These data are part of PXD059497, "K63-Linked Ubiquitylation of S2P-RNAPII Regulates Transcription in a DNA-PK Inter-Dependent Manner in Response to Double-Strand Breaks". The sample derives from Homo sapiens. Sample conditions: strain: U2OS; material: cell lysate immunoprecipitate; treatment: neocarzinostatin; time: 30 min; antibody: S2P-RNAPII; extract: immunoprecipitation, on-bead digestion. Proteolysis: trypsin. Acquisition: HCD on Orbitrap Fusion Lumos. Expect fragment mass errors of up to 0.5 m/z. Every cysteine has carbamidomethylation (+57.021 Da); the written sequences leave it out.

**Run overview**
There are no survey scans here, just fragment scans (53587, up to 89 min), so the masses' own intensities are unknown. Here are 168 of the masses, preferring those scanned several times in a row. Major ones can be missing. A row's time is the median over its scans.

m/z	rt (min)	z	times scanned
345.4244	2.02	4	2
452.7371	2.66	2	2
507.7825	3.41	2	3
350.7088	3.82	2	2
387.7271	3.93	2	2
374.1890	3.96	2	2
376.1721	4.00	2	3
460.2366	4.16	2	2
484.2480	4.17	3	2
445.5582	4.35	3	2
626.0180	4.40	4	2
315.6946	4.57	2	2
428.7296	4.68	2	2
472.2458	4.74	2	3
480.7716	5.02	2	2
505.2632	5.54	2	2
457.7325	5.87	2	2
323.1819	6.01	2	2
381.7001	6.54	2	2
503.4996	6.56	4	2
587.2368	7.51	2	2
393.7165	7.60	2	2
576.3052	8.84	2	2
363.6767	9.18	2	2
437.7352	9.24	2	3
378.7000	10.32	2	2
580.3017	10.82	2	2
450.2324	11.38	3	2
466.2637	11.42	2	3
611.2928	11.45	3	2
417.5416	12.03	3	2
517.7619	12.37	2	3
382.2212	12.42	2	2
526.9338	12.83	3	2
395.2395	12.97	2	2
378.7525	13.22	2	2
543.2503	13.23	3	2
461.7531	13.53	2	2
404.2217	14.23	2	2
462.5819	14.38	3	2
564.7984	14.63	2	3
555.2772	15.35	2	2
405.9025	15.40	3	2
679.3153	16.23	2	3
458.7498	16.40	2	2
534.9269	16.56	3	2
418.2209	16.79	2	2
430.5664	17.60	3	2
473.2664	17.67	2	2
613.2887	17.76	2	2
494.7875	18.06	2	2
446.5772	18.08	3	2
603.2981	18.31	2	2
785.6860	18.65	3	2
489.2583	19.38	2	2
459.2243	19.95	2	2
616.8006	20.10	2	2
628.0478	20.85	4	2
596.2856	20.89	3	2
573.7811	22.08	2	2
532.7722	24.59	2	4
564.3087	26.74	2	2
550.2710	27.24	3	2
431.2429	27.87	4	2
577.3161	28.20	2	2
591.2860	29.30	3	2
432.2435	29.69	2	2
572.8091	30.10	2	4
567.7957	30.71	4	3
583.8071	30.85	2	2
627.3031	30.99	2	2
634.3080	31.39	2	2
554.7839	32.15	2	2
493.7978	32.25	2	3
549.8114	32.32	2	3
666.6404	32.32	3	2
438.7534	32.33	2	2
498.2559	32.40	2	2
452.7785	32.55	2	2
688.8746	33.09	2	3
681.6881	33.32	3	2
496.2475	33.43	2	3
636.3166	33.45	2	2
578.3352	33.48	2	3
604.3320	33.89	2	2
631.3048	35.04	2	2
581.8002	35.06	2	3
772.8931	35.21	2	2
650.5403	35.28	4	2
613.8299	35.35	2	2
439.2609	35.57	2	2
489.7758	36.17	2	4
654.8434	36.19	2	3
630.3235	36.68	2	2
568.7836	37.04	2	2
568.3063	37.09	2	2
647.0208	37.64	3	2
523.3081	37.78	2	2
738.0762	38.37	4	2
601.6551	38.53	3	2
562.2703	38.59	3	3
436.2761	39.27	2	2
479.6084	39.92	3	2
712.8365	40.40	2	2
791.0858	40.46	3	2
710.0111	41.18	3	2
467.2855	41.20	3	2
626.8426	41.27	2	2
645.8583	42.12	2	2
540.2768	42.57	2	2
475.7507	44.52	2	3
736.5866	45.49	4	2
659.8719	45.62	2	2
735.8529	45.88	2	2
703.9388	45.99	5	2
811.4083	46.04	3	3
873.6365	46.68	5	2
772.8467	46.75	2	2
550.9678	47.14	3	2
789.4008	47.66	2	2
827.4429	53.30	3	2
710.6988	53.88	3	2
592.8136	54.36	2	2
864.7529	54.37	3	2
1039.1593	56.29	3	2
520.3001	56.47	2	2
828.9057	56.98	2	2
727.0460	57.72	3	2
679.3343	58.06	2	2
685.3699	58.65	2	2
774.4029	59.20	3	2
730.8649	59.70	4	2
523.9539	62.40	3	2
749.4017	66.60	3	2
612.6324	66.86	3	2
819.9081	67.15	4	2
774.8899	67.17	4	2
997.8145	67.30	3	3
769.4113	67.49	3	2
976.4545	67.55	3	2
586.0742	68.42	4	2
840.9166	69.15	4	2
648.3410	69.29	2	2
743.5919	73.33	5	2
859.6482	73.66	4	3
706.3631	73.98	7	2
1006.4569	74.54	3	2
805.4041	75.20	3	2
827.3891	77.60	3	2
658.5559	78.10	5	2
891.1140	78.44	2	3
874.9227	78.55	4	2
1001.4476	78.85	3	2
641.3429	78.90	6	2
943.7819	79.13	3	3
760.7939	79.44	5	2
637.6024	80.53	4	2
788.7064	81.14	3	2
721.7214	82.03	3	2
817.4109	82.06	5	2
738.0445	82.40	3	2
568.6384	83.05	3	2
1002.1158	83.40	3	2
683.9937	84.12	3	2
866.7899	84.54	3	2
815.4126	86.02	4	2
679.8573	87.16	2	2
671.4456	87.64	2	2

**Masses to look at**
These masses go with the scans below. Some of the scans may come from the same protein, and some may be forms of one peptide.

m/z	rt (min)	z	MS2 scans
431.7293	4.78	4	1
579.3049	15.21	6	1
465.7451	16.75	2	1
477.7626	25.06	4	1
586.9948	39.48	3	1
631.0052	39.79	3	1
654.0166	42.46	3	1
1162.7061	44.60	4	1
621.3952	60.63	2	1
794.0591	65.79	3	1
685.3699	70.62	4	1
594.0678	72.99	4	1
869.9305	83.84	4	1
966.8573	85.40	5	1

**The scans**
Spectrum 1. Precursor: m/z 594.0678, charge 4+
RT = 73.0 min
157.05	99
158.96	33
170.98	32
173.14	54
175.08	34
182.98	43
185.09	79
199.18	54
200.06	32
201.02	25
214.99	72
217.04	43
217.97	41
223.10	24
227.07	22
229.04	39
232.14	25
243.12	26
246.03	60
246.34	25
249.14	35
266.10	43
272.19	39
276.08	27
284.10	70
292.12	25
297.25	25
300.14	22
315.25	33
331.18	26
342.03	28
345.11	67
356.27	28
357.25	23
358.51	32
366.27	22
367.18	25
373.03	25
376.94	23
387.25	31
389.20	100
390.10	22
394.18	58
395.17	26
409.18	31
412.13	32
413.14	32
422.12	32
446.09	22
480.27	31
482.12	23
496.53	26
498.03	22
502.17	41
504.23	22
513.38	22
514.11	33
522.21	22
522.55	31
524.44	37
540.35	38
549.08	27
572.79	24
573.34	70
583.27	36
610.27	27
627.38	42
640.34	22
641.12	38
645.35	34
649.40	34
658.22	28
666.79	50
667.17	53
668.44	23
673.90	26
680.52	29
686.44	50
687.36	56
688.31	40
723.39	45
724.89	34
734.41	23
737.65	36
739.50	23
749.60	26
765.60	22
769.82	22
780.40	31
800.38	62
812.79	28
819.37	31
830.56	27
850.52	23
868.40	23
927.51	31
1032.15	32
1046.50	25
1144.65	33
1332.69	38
Hits: {"ALCLDLLELSTTNEIFKQHK": "99%"}
Source protein: Utrophin (UTRN, P46939)
Interpreted peaks: 284.10 y2 | 412.13 y3 | 540.35 y4 | 687.36 y5 | 800.38 y6 | 1144.65 y9 | 572.79 y9²⁺ | 1332.69 y11 | 667.17 y11²⁺ | 723.39 y12²⁺ | 185.09 b2 | 345.11 b3 | 266.10 y2-H2O | 394.18 y3-H2O | 157.05 a2 | 522.21 y8²⁺ or y4-H2O

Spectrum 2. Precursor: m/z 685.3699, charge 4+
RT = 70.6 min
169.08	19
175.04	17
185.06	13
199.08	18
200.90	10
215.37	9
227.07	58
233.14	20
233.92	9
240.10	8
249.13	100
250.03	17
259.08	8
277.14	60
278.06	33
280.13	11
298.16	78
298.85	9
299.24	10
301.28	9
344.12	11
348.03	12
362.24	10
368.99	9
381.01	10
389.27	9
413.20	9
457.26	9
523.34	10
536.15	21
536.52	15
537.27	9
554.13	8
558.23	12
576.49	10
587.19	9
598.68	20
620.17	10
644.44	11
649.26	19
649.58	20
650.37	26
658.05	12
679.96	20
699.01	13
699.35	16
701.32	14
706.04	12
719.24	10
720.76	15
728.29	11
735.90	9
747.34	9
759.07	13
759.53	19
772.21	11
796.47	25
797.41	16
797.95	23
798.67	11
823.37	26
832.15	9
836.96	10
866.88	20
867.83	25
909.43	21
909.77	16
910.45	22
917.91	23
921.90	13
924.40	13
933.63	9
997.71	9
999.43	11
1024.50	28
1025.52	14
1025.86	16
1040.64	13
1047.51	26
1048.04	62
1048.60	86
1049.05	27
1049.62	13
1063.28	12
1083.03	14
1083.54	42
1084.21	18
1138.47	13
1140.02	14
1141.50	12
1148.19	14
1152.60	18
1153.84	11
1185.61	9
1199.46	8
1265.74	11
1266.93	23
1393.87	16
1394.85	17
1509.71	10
Hits: {"IYAPEAPYTSHDKLKDIFLFITR": "99%"}
Source protein: Sister chromatid cohesion protein PDS5 homolog A (PDS5A, Q29RF7)
Interpreted peaks: 175.04 y1 | 389.27 y3 | 536.15 y4 | 649.26 y5 | 796.47 y6 | 909.43 y7 | 1024.50 y8 | 1152.60 y9 | 1265.74 y10 | 1393.87 y11 | 823.37 y13²⁺ | 866.88 y14²⁺ | 1048.04 y17²⁺ | 1083.54 y18²⁺ | 277.14 b2 | 348.03 b3 | 249.13 a2 | 259.08 b2-H2O or y2-NH3 | 797.41 y6 iso1 | 1025.52 y8 iso1 | 1394.85 y11 iso1

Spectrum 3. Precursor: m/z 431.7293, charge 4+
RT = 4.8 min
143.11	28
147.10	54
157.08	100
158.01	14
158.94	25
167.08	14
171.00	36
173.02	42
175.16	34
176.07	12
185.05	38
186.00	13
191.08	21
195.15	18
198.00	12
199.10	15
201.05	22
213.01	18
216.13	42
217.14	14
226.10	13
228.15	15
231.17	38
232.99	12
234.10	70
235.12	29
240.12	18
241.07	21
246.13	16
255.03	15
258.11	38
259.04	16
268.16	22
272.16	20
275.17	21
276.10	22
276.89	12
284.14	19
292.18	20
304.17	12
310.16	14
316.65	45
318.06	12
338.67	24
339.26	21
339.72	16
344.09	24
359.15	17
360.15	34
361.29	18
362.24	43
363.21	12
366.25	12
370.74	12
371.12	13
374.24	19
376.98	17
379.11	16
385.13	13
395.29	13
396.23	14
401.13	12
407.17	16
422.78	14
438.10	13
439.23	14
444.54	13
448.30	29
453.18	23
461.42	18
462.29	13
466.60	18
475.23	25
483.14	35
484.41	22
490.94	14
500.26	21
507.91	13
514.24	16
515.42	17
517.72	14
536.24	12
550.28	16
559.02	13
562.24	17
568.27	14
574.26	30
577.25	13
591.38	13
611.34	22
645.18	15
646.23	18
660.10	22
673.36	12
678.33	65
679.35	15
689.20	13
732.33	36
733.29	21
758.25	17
Hits: unknown

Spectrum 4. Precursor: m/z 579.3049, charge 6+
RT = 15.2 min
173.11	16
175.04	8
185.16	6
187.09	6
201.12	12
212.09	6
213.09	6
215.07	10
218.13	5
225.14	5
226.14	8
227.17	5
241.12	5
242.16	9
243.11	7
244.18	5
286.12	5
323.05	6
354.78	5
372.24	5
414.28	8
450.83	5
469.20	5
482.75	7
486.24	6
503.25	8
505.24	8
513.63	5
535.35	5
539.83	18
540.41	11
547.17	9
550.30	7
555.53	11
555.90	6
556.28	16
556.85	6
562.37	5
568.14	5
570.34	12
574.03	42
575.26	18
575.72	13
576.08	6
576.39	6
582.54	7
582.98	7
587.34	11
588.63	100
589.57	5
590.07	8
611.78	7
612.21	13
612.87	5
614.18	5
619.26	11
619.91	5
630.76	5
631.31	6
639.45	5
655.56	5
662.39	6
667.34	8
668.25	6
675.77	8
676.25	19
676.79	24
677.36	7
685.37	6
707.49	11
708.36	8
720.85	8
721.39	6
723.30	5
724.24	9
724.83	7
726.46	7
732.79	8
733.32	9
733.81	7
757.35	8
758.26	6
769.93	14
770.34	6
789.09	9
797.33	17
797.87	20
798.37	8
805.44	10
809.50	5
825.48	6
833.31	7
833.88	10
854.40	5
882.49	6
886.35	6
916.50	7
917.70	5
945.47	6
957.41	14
Hits: {"LKHQKEAEEEELEIPPQYQAGGSGIHRPVAK at M+2": "98%"}
Source protein: RRP12-like protein (RRP12, Q5JTH9)
Interpreted peaks: 218.13 y2 | 414.28 y4 | 570.34 y5 | 707.49 y6 | 539.83 y11²⁺ | 833.88 y16²⁺ | 556.28 y16³⁺ | 588.63 y17³⁺ | 242.16 b2 | 676.25 b11²⁺ | 797.33 b13²⁺ | 201.12 y2-NH3

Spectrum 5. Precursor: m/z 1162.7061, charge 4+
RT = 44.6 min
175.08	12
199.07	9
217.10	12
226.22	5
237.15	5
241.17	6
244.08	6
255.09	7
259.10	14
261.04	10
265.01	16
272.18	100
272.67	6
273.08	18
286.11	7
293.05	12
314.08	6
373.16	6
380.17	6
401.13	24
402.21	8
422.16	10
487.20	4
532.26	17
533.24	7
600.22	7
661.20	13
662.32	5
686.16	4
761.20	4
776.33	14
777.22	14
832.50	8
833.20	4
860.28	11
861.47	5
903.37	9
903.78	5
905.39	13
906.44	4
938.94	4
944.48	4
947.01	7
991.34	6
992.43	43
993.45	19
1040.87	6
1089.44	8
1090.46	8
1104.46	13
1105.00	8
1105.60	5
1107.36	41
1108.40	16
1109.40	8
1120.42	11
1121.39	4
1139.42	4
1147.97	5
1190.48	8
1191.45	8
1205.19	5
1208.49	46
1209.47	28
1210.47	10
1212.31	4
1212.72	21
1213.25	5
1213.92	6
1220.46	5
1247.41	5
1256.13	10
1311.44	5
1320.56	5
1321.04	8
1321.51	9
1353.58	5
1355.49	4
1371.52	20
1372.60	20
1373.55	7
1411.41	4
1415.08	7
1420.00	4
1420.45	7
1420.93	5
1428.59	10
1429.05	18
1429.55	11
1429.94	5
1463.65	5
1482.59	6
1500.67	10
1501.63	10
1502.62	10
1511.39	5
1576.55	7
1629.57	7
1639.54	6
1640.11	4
Hits: {"KNEEMEVMEVEDEGRSGEESESESEYEEYTDSEDEMEPR": "99%"}
Source protein: Microfibrillar-associated protein 1 (MFAP1, P55081)
Interpreted peaks: 175.08 y1 | 272.18 y2 | 401.13 y3 | 532.26 y4 | 661.20 y5 | 776.33 y6 | 905.39 y7 | 992.43 y8 | 1107.36 y9 | 1208.49 y10 | 1371.52 y11 | 1500.67 y12 | 1629.57 y13 | 761.20 b6 | 860.28 b7 | 991.34 b8 | 1120.42 b9 | 1463.65 b12 | 903.37 b15²⁺ | 1104.46 b19²⁺ | 1147.97 b20²⁺ | 1212.72 b21²⁺ | 1256.13 b22²⁺ | 1429.05 b25²⁺ | 1089.44 y9-H2O | 1090.46 y9-NH3 | 1190.48 y10-H2O | 1353.58 y11-H2O | 1482.59 y12-H2O | 402.21 y3 iso1 | 533.24 y4 iso1 | 662.32 y5 iso1 | 861.47 b7 iso1 | 906.44 y7 iso1 | 993.45 y8 iso1 | 1108.40 y9 iso1 | 1121.39 b9 iso1 | 1209.47 y10 iso1 | 1372.60 y11 iso1 | 1501.63 y12 iso1

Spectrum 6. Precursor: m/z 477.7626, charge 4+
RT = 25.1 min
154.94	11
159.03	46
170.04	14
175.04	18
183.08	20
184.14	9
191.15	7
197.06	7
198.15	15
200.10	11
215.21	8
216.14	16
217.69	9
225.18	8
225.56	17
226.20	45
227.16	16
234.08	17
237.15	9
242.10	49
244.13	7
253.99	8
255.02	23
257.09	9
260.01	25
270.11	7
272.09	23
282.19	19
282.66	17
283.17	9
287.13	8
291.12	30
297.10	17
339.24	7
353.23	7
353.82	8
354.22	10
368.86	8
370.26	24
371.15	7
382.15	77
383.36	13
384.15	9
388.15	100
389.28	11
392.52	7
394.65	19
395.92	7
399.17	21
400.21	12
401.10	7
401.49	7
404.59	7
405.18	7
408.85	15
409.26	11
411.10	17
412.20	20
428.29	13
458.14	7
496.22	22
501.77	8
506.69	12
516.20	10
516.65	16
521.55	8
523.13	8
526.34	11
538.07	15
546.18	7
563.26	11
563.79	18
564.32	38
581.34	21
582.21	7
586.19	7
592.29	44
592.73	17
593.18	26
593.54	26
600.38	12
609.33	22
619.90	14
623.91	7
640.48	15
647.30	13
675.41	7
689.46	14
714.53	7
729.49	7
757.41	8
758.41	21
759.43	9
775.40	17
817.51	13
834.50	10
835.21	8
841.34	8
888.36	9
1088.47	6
Hits: {"QNRPIPQWIQMKPGSK": "99%"}
Source protein: Ribosomal protein eL39-like 2 (RPL39L, Q96EH5)
Interpreted peaks: 234.08 y2 | 291.12 y3 | 388.15 y4 | 516.20 y5 | 647.30 y6 | 775.40 y7 | 399.17 b3 | 200.10 b3²⁺ | 496.22 b4 | 609.33 b5 | 353.82 b6²⁺ | 834.50 b7 | 216.14 y2-H2O | 757.41 y7-H2O | 382.15 b3-NH3 | 592.29 b5-NH3 | 581.34 a5 | 159.03 W immonium | 389.28 y4 iso1

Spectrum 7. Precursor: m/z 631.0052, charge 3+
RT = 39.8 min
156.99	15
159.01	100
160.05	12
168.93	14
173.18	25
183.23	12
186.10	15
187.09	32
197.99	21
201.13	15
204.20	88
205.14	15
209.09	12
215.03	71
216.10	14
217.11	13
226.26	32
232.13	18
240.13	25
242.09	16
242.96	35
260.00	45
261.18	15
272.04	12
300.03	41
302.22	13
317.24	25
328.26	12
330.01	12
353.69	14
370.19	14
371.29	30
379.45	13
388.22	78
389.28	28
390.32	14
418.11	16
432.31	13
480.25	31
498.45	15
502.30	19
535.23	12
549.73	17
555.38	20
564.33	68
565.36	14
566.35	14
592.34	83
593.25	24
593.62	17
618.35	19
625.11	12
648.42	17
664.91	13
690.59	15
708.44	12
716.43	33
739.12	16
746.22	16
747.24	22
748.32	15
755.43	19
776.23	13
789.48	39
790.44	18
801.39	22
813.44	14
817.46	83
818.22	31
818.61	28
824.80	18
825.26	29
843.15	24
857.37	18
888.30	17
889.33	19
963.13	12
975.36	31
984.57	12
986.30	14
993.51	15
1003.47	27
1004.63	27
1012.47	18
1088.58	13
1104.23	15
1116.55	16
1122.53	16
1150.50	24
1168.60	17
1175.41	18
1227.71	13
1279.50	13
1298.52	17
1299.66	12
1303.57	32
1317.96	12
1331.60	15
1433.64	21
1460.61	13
Against scan 6, this peptide measures about 17.03 Da lighter. Recurring here: that scan's y4. Shifted by that mass: scan 6's b5 to 592.34, b7 to 817.46.
Hits: {"[Gln->pyro-Glu]-QNRPIPQWIQMKPGSK": "90%"}
Source protein: Ribosomal protein eL39-like 2 (RPL39L, Q96EH5)
Interpreted peaks: 388.22 y4 | 755.43 y13²⁺ | 240.13 b4²⁺ | 592.34 b5 | 817.46 b7 | 1003.47 b8 | 1116.55 b9 | 370.19 y4-H2O | 209.09 b2-NH3 | 564.33 a5 | 789.48 a7 | 502.30 b8²⁺ or b12³⁺ | 625.11 p-H2O³⁺ | 159.01 W immonium | 389.28 y4 iso1 | 593.25 b5 iso1

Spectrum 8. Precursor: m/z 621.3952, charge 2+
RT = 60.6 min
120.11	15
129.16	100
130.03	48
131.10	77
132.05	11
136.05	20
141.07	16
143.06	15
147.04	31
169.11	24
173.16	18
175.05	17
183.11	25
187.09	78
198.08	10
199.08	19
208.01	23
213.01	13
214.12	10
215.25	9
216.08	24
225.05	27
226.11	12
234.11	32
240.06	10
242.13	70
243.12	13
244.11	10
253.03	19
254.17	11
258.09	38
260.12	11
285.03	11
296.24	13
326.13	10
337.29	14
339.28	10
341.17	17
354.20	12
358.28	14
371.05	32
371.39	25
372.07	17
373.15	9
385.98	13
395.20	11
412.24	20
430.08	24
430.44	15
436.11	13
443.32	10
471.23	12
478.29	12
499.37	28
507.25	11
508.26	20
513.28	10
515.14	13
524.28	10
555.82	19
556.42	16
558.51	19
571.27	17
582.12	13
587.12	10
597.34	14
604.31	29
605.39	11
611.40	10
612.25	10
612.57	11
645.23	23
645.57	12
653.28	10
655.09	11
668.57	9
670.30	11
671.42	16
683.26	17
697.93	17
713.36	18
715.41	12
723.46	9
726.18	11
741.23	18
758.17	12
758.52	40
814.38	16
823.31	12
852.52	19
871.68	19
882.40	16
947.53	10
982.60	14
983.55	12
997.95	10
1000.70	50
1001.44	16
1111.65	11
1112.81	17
Hits: {"EKLLQEKLLK": "98%"}
Source protein: FERM domain-containing protein 4B (FRMD4B, Q9Y2L6)
Interpreted peaks: 147.04 y1 | 260.12 y2 | 758.52 y6 | 871.68 y7 | 1112.81 y9 | 258.09 b2 | 371.05 b3 | 982.60 b8 | 129.16 y1-H2O | 242.13 y2-H2O | 240.06 b2-H2O | 354.20 b3-NH3 | 723.46 b6-H2O | 852.52 b7-NH3

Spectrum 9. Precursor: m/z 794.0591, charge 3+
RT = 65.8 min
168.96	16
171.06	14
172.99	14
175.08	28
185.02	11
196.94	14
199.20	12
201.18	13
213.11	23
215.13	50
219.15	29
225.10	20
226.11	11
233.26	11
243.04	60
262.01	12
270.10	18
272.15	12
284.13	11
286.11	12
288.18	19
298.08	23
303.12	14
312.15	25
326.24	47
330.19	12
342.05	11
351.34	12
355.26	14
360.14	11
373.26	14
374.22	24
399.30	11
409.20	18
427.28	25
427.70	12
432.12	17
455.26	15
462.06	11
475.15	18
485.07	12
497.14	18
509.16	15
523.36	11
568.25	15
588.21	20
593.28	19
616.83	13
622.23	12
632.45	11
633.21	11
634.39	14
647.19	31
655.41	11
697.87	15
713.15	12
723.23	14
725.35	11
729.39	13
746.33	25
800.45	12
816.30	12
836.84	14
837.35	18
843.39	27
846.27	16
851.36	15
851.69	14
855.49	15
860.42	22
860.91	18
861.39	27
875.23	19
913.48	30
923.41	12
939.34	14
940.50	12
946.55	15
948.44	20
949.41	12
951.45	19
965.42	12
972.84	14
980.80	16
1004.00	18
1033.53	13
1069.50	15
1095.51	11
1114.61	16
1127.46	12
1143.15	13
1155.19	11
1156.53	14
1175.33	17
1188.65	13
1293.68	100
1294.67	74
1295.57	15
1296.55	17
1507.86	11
Hits: {"LEMSSLPDLTPTFNKLCGNSR": "99%"}
Source protein: Laminin subunit beta-3 (LAMB3, Q13751)
Interpreted peaks: 175.08 y1 | 262.01 y2 | 593.28 y5 | 948.44 y8 | 1095.51 y9 | 1293.68 y11 | 647.19 y11²⁺ | 697.87 y12²⁺ | 1507.86 y13 | 860.42 y15²⁺ | 1004.00 y18²⁺ | 243.04 b2 | 374.22 b3 | 225.10 b2-H2O | 215.13 a2 | 1069.50 y19²⁺ or b10-H2O | 949.41 y8 iso1 | 1294.67 y11 iso1

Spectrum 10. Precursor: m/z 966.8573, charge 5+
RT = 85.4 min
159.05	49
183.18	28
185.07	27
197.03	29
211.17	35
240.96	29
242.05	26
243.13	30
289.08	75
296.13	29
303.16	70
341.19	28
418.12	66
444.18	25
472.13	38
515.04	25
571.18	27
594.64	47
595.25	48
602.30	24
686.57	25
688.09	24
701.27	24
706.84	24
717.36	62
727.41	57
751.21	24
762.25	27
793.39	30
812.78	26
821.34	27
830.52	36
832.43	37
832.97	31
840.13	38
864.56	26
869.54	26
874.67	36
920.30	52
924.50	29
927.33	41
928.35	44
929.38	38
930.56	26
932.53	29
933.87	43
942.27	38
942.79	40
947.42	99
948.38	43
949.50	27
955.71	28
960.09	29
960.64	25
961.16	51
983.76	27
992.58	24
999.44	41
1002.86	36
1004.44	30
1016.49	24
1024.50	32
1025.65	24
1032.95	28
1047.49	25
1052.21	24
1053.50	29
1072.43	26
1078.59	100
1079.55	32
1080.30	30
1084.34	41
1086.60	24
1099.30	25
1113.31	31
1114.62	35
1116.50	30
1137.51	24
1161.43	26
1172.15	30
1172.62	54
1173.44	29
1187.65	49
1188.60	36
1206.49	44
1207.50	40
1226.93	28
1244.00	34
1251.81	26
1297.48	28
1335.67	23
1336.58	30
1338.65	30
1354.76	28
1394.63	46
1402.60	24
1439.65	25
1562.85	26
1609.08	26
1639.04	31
Hits: {"KPKPEFPVYTPLETTYIQSYDHGTSIEEIEEQMDDWLENR at M+2": "80%", "anything else": "20%"}
Source protein: DnaJ homolog subfamily C member 1 (DNAJC1, Q96KC8), if the peptide is right
Interpreted peaks: 289.08 y2 | 418.12 y3 | 717.36 y5 | 832.43 y6 | 947.42 y7 | 1078.59 y8 | 1206.49 y9 | 942.27 y23³⁺ | 727.41 b6 | 1086.60 b9 | 1187.65 b10 | 1335.67 y10 or y33³⁺ | 159.05 W immonium | 948.38 y7 iso1 | 1079.55 y8 iso1 | 1188.60 b10 iso1 | 1207.50 y9 iso1

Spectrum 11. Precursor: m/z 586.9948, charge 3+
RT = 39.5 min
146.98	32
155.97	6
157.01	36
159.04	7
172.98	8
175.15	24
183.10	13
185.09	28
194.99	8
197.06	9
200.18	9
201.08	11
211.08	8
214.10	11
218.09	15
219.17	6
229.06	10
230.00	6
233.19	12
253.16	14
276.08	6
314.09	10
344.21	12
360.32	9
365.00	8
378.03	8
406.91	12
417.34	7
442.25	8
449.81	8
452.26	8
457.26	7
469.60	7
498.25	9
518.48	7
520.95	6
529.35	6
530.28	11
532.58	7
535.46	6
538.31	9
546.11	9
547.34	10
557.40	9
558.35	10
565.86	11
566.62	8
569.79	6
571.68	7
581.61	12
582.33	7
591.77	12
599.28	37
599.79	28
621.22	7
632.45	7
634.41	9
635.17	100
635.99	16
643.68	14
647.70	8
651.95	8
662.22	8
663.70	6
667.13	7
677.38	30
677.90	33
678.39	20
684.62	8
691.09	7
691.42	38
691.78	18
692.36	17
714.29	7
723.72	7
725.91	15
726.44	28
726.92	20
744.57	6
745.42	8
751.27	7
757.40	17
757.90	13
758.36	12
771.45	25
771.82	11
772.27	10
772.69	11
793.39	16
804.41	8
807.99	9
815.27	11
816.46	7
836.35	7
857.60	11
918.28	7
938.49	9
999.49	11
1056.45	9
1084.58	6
Hits: {"LRFEPVRGLEAICAK": "99%"}
Source protein: Delta(24)-sterol reductase (DHCR24, Q15392)
Interpreted peaks: 146.98 y1 | 218.09 y2 | 691.42 y6 | 804.41 y7 | 745.42 y13²⁺ | 417.34 b3 | 449.81 b7²⁺ | 599.28 b10²⁺ | 635.17 b11²⁺ | 691.78 b12²⁺ | 771.45 b13²⁺ | 360.32 y3-H2O | 253.16 b2-NH3 | 529.35 b4-NH3

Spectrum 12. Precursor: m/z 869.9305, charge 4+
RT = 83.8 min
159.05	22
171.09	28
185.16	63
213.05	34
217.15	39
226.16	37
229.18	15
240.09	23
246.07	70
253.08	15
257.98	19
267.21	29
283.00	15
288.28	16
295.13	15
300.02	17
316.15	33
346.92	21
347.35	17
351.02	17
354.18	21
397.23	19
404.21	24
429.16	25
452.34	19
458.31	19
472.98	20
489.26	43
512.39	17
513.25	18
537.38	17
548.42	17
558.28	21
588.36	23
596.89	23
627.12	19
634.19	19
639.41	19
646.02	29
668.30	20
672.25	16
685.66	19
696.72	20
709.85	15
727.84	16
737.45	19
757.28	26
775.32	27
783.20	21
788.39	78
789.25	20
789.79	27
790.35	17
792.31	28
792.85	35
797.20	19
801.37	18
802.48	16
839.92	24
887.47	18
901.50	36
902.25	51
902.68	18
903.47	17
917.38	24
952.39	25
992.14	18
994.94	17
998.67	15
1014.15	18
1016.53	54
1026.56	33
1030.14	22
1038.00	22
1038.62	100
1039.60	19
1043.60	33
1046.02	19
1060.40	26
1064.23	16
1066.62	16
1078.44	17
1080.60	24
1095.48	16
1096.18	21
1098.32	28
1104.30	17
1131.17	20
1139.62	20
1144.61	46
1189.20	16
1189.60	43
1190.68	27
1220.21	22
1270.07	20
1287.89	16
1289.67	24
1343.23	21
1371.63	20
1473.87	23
Hits: {"TDPQGFFFYWTDQNKETELLDLSLVKDAR": "99%"}
Source protein: 1-phosphatidylinositol 4,5-bisphosphate phosphodiesterase beta-1 (PLCB1, Q9NQ66)
Interpreted peaks: 246.07 y2 | 489.26 y4 | 588.36 y5 | 788.39 y7 | 901.50 y8 | 1016.53 y9 | 1371.63 y12 | 801.37 y14²⁺ | 217.15 b2 | 775.32 b7-H2O | 159.05 W immonium | 789.25 y7 iso1

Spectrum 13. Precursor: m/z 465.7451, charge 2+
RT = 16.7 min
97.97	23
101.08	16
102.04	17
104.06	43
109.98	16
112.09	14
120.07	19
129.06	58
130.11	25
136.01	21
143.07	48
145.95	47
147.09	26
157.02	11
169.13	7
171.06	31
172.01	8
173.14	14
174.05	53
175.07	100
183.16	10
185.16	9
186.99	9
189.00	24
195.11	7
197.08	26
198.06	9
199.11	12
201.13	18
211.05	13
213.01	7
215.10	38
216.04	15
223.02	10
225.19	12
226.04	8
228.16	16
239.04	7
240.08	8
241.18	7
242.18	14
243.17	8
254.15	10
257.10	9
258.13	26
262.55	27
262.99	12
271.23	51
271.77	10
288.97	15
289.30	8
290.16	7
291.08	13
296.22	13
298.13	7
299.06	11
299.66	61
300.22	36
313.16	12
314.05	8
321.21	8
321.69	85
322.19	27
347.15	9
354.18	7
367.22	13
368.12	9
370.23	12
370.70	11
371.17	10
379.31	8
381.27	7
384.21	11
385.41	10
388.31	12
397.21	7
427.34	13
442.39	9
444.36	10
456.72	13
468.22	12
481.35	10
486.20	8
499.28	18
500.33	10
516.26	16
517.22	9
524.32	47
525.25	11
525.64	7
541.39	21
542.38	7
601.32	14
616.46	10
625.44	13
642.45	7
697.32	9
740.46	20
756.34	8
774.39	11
Hits: {"[Acetyl]-MDTPLRR": "70%", "anything else": "30%"}
Source protein: Coiled-coil domain-containing protein 86 (CCDC86, Q9H6F5), if the peptide is right
Interpreted peaks: 175.07 y1 | 444.36 y3 | 541.39 y4 | 271.23 y4²⁺ | 642.45 y5 | 321.69 y5²⁺ | 174.05 b1 | 288.97 b2 | 756.34 b6 | 145.95 a1 | 456.72 p-H2O²⁺ | 104.06 M immonium | 542.38 y4 iso1

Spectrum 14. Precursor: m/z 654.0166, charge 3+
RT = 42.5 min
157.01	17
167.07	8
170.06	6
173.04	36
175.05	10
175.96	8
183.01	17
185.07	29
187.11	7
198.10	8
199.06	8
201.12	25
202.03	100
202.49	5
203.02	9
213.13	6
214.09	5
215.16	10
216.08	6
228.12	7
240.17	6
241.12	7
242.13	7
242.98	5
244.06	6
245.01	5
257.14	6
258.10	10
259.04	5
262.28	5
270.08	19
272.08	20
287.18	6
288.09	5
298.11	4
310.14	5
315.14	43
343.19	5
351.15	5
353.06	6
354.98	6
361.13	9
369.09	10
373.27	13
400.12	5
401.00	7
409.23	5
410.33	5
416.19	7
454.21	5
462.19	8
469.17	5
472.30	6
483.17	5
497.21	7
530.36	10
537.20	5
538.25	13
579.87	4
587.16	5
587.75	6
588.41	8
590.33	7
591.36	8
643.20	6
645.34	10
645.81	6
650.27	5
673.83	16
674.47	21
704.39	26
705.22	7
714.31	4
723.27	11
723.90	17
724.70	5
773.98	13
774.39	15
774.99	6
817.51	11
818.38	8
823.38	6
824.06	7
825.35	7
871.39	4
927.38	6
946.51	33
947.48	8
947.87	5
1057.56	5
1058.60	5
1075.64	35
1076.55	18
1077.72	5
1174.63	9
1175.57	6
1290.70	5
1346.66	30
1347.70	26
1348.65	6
Hits: {"SNIVTVGDVEEINKTVSR": "99%"}
Source protein: Utrophin (UTRN, P46939)
Interpreted peaks: 175.05 y1 | 262.28 y2 | 361.13 y3 | 462.19 y4 | 590.33 y5 | 704.39 y6 | 817.51 y7 | 409.23 y7²⁺ | 946.51 y8 | 1075.64 y9 | 538.25 y9²⁺ | 1174.63 y10 | 645.34 y11²⁺ | 1346.66 y12 | 673.83 y12²⁺ | 723.27 y13²⁺ | 774.39 y14²⁺ | 823.38 y15²⁺ | 202.03 b2 | 315.14 b3 | 258.10 b5²⁺ | 157.01 y1-H2O | 343.19 y3-H2O | 1057.56 y9-H2O | 185.07 b2-NH3 | 298.11 b3-NH3 | 497.21 b5-H2O | 287.18 a3 | 705.22 y6 iso1 | 947.48 y8 iso1 | 1076.55 y9 iso1 | 1175.57 y10 iso1 | 1347.70 y12 iso1

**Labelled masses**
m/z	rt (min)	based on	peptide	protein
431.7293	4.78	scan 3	unlabelled	-
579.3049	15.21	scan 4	LKHQKEAEEEELEIPPQYQAGGSGIHRPVAK at M+2	RRP12
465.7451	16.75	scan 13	[Acetyl]-MDTPLRR (uncertain)	CCDC86, if the peptide is right
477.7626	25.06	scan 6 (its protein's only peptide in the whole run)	QNRPIPQWIQMKPGSK	RPL39L (rests on one peptide)
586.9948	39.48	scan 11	LRFEPVRGLEAICAK	DHCR24
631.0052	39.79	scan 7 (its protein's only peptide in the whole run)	[Gln->pyro-Glu]-QNRPIPQWIQMKPGSK	RPL39L (rests on one peptide)
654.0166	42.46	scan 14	SNIVTVGDVEEINKTVSR	UTRN
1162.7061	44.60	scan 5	KNEEMEVMEVEDEGRSGEESESESEYEEYTDSEDEMEPR	MFAP1
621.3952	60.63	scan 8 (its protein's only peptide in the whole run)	EKLLQEKLLK	FRMD4B (rests on one peptide)
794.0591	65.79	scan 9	LEMSSLPDLTPTFNKLCGNSR	LAMB3
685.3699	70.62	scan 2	IYAPEAPYTSHDKLKDIFLFITR	PDS5A
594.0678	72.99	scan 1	ALCLDLLELSTTNEIFKQHK	UTRN
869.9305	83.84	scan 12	TDPQGFFFYWTDQNKETELLDLSLVKDAR	PLCB1
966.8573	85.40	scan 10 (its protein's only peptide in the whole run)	KPKPEFPVYTPLETTYIQSYDHGTSIEEIEEQMDDWLENR at M+2 (uncertain)	DNAJC1, if the peptide is right (rests on one peptide)

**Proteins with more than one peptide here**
- Scans 1 and 14: 2 peptides of Utrophin (UTRN, P46939). These scans cover residues 2251-2268 and 2875-2894 of its 3433 residues.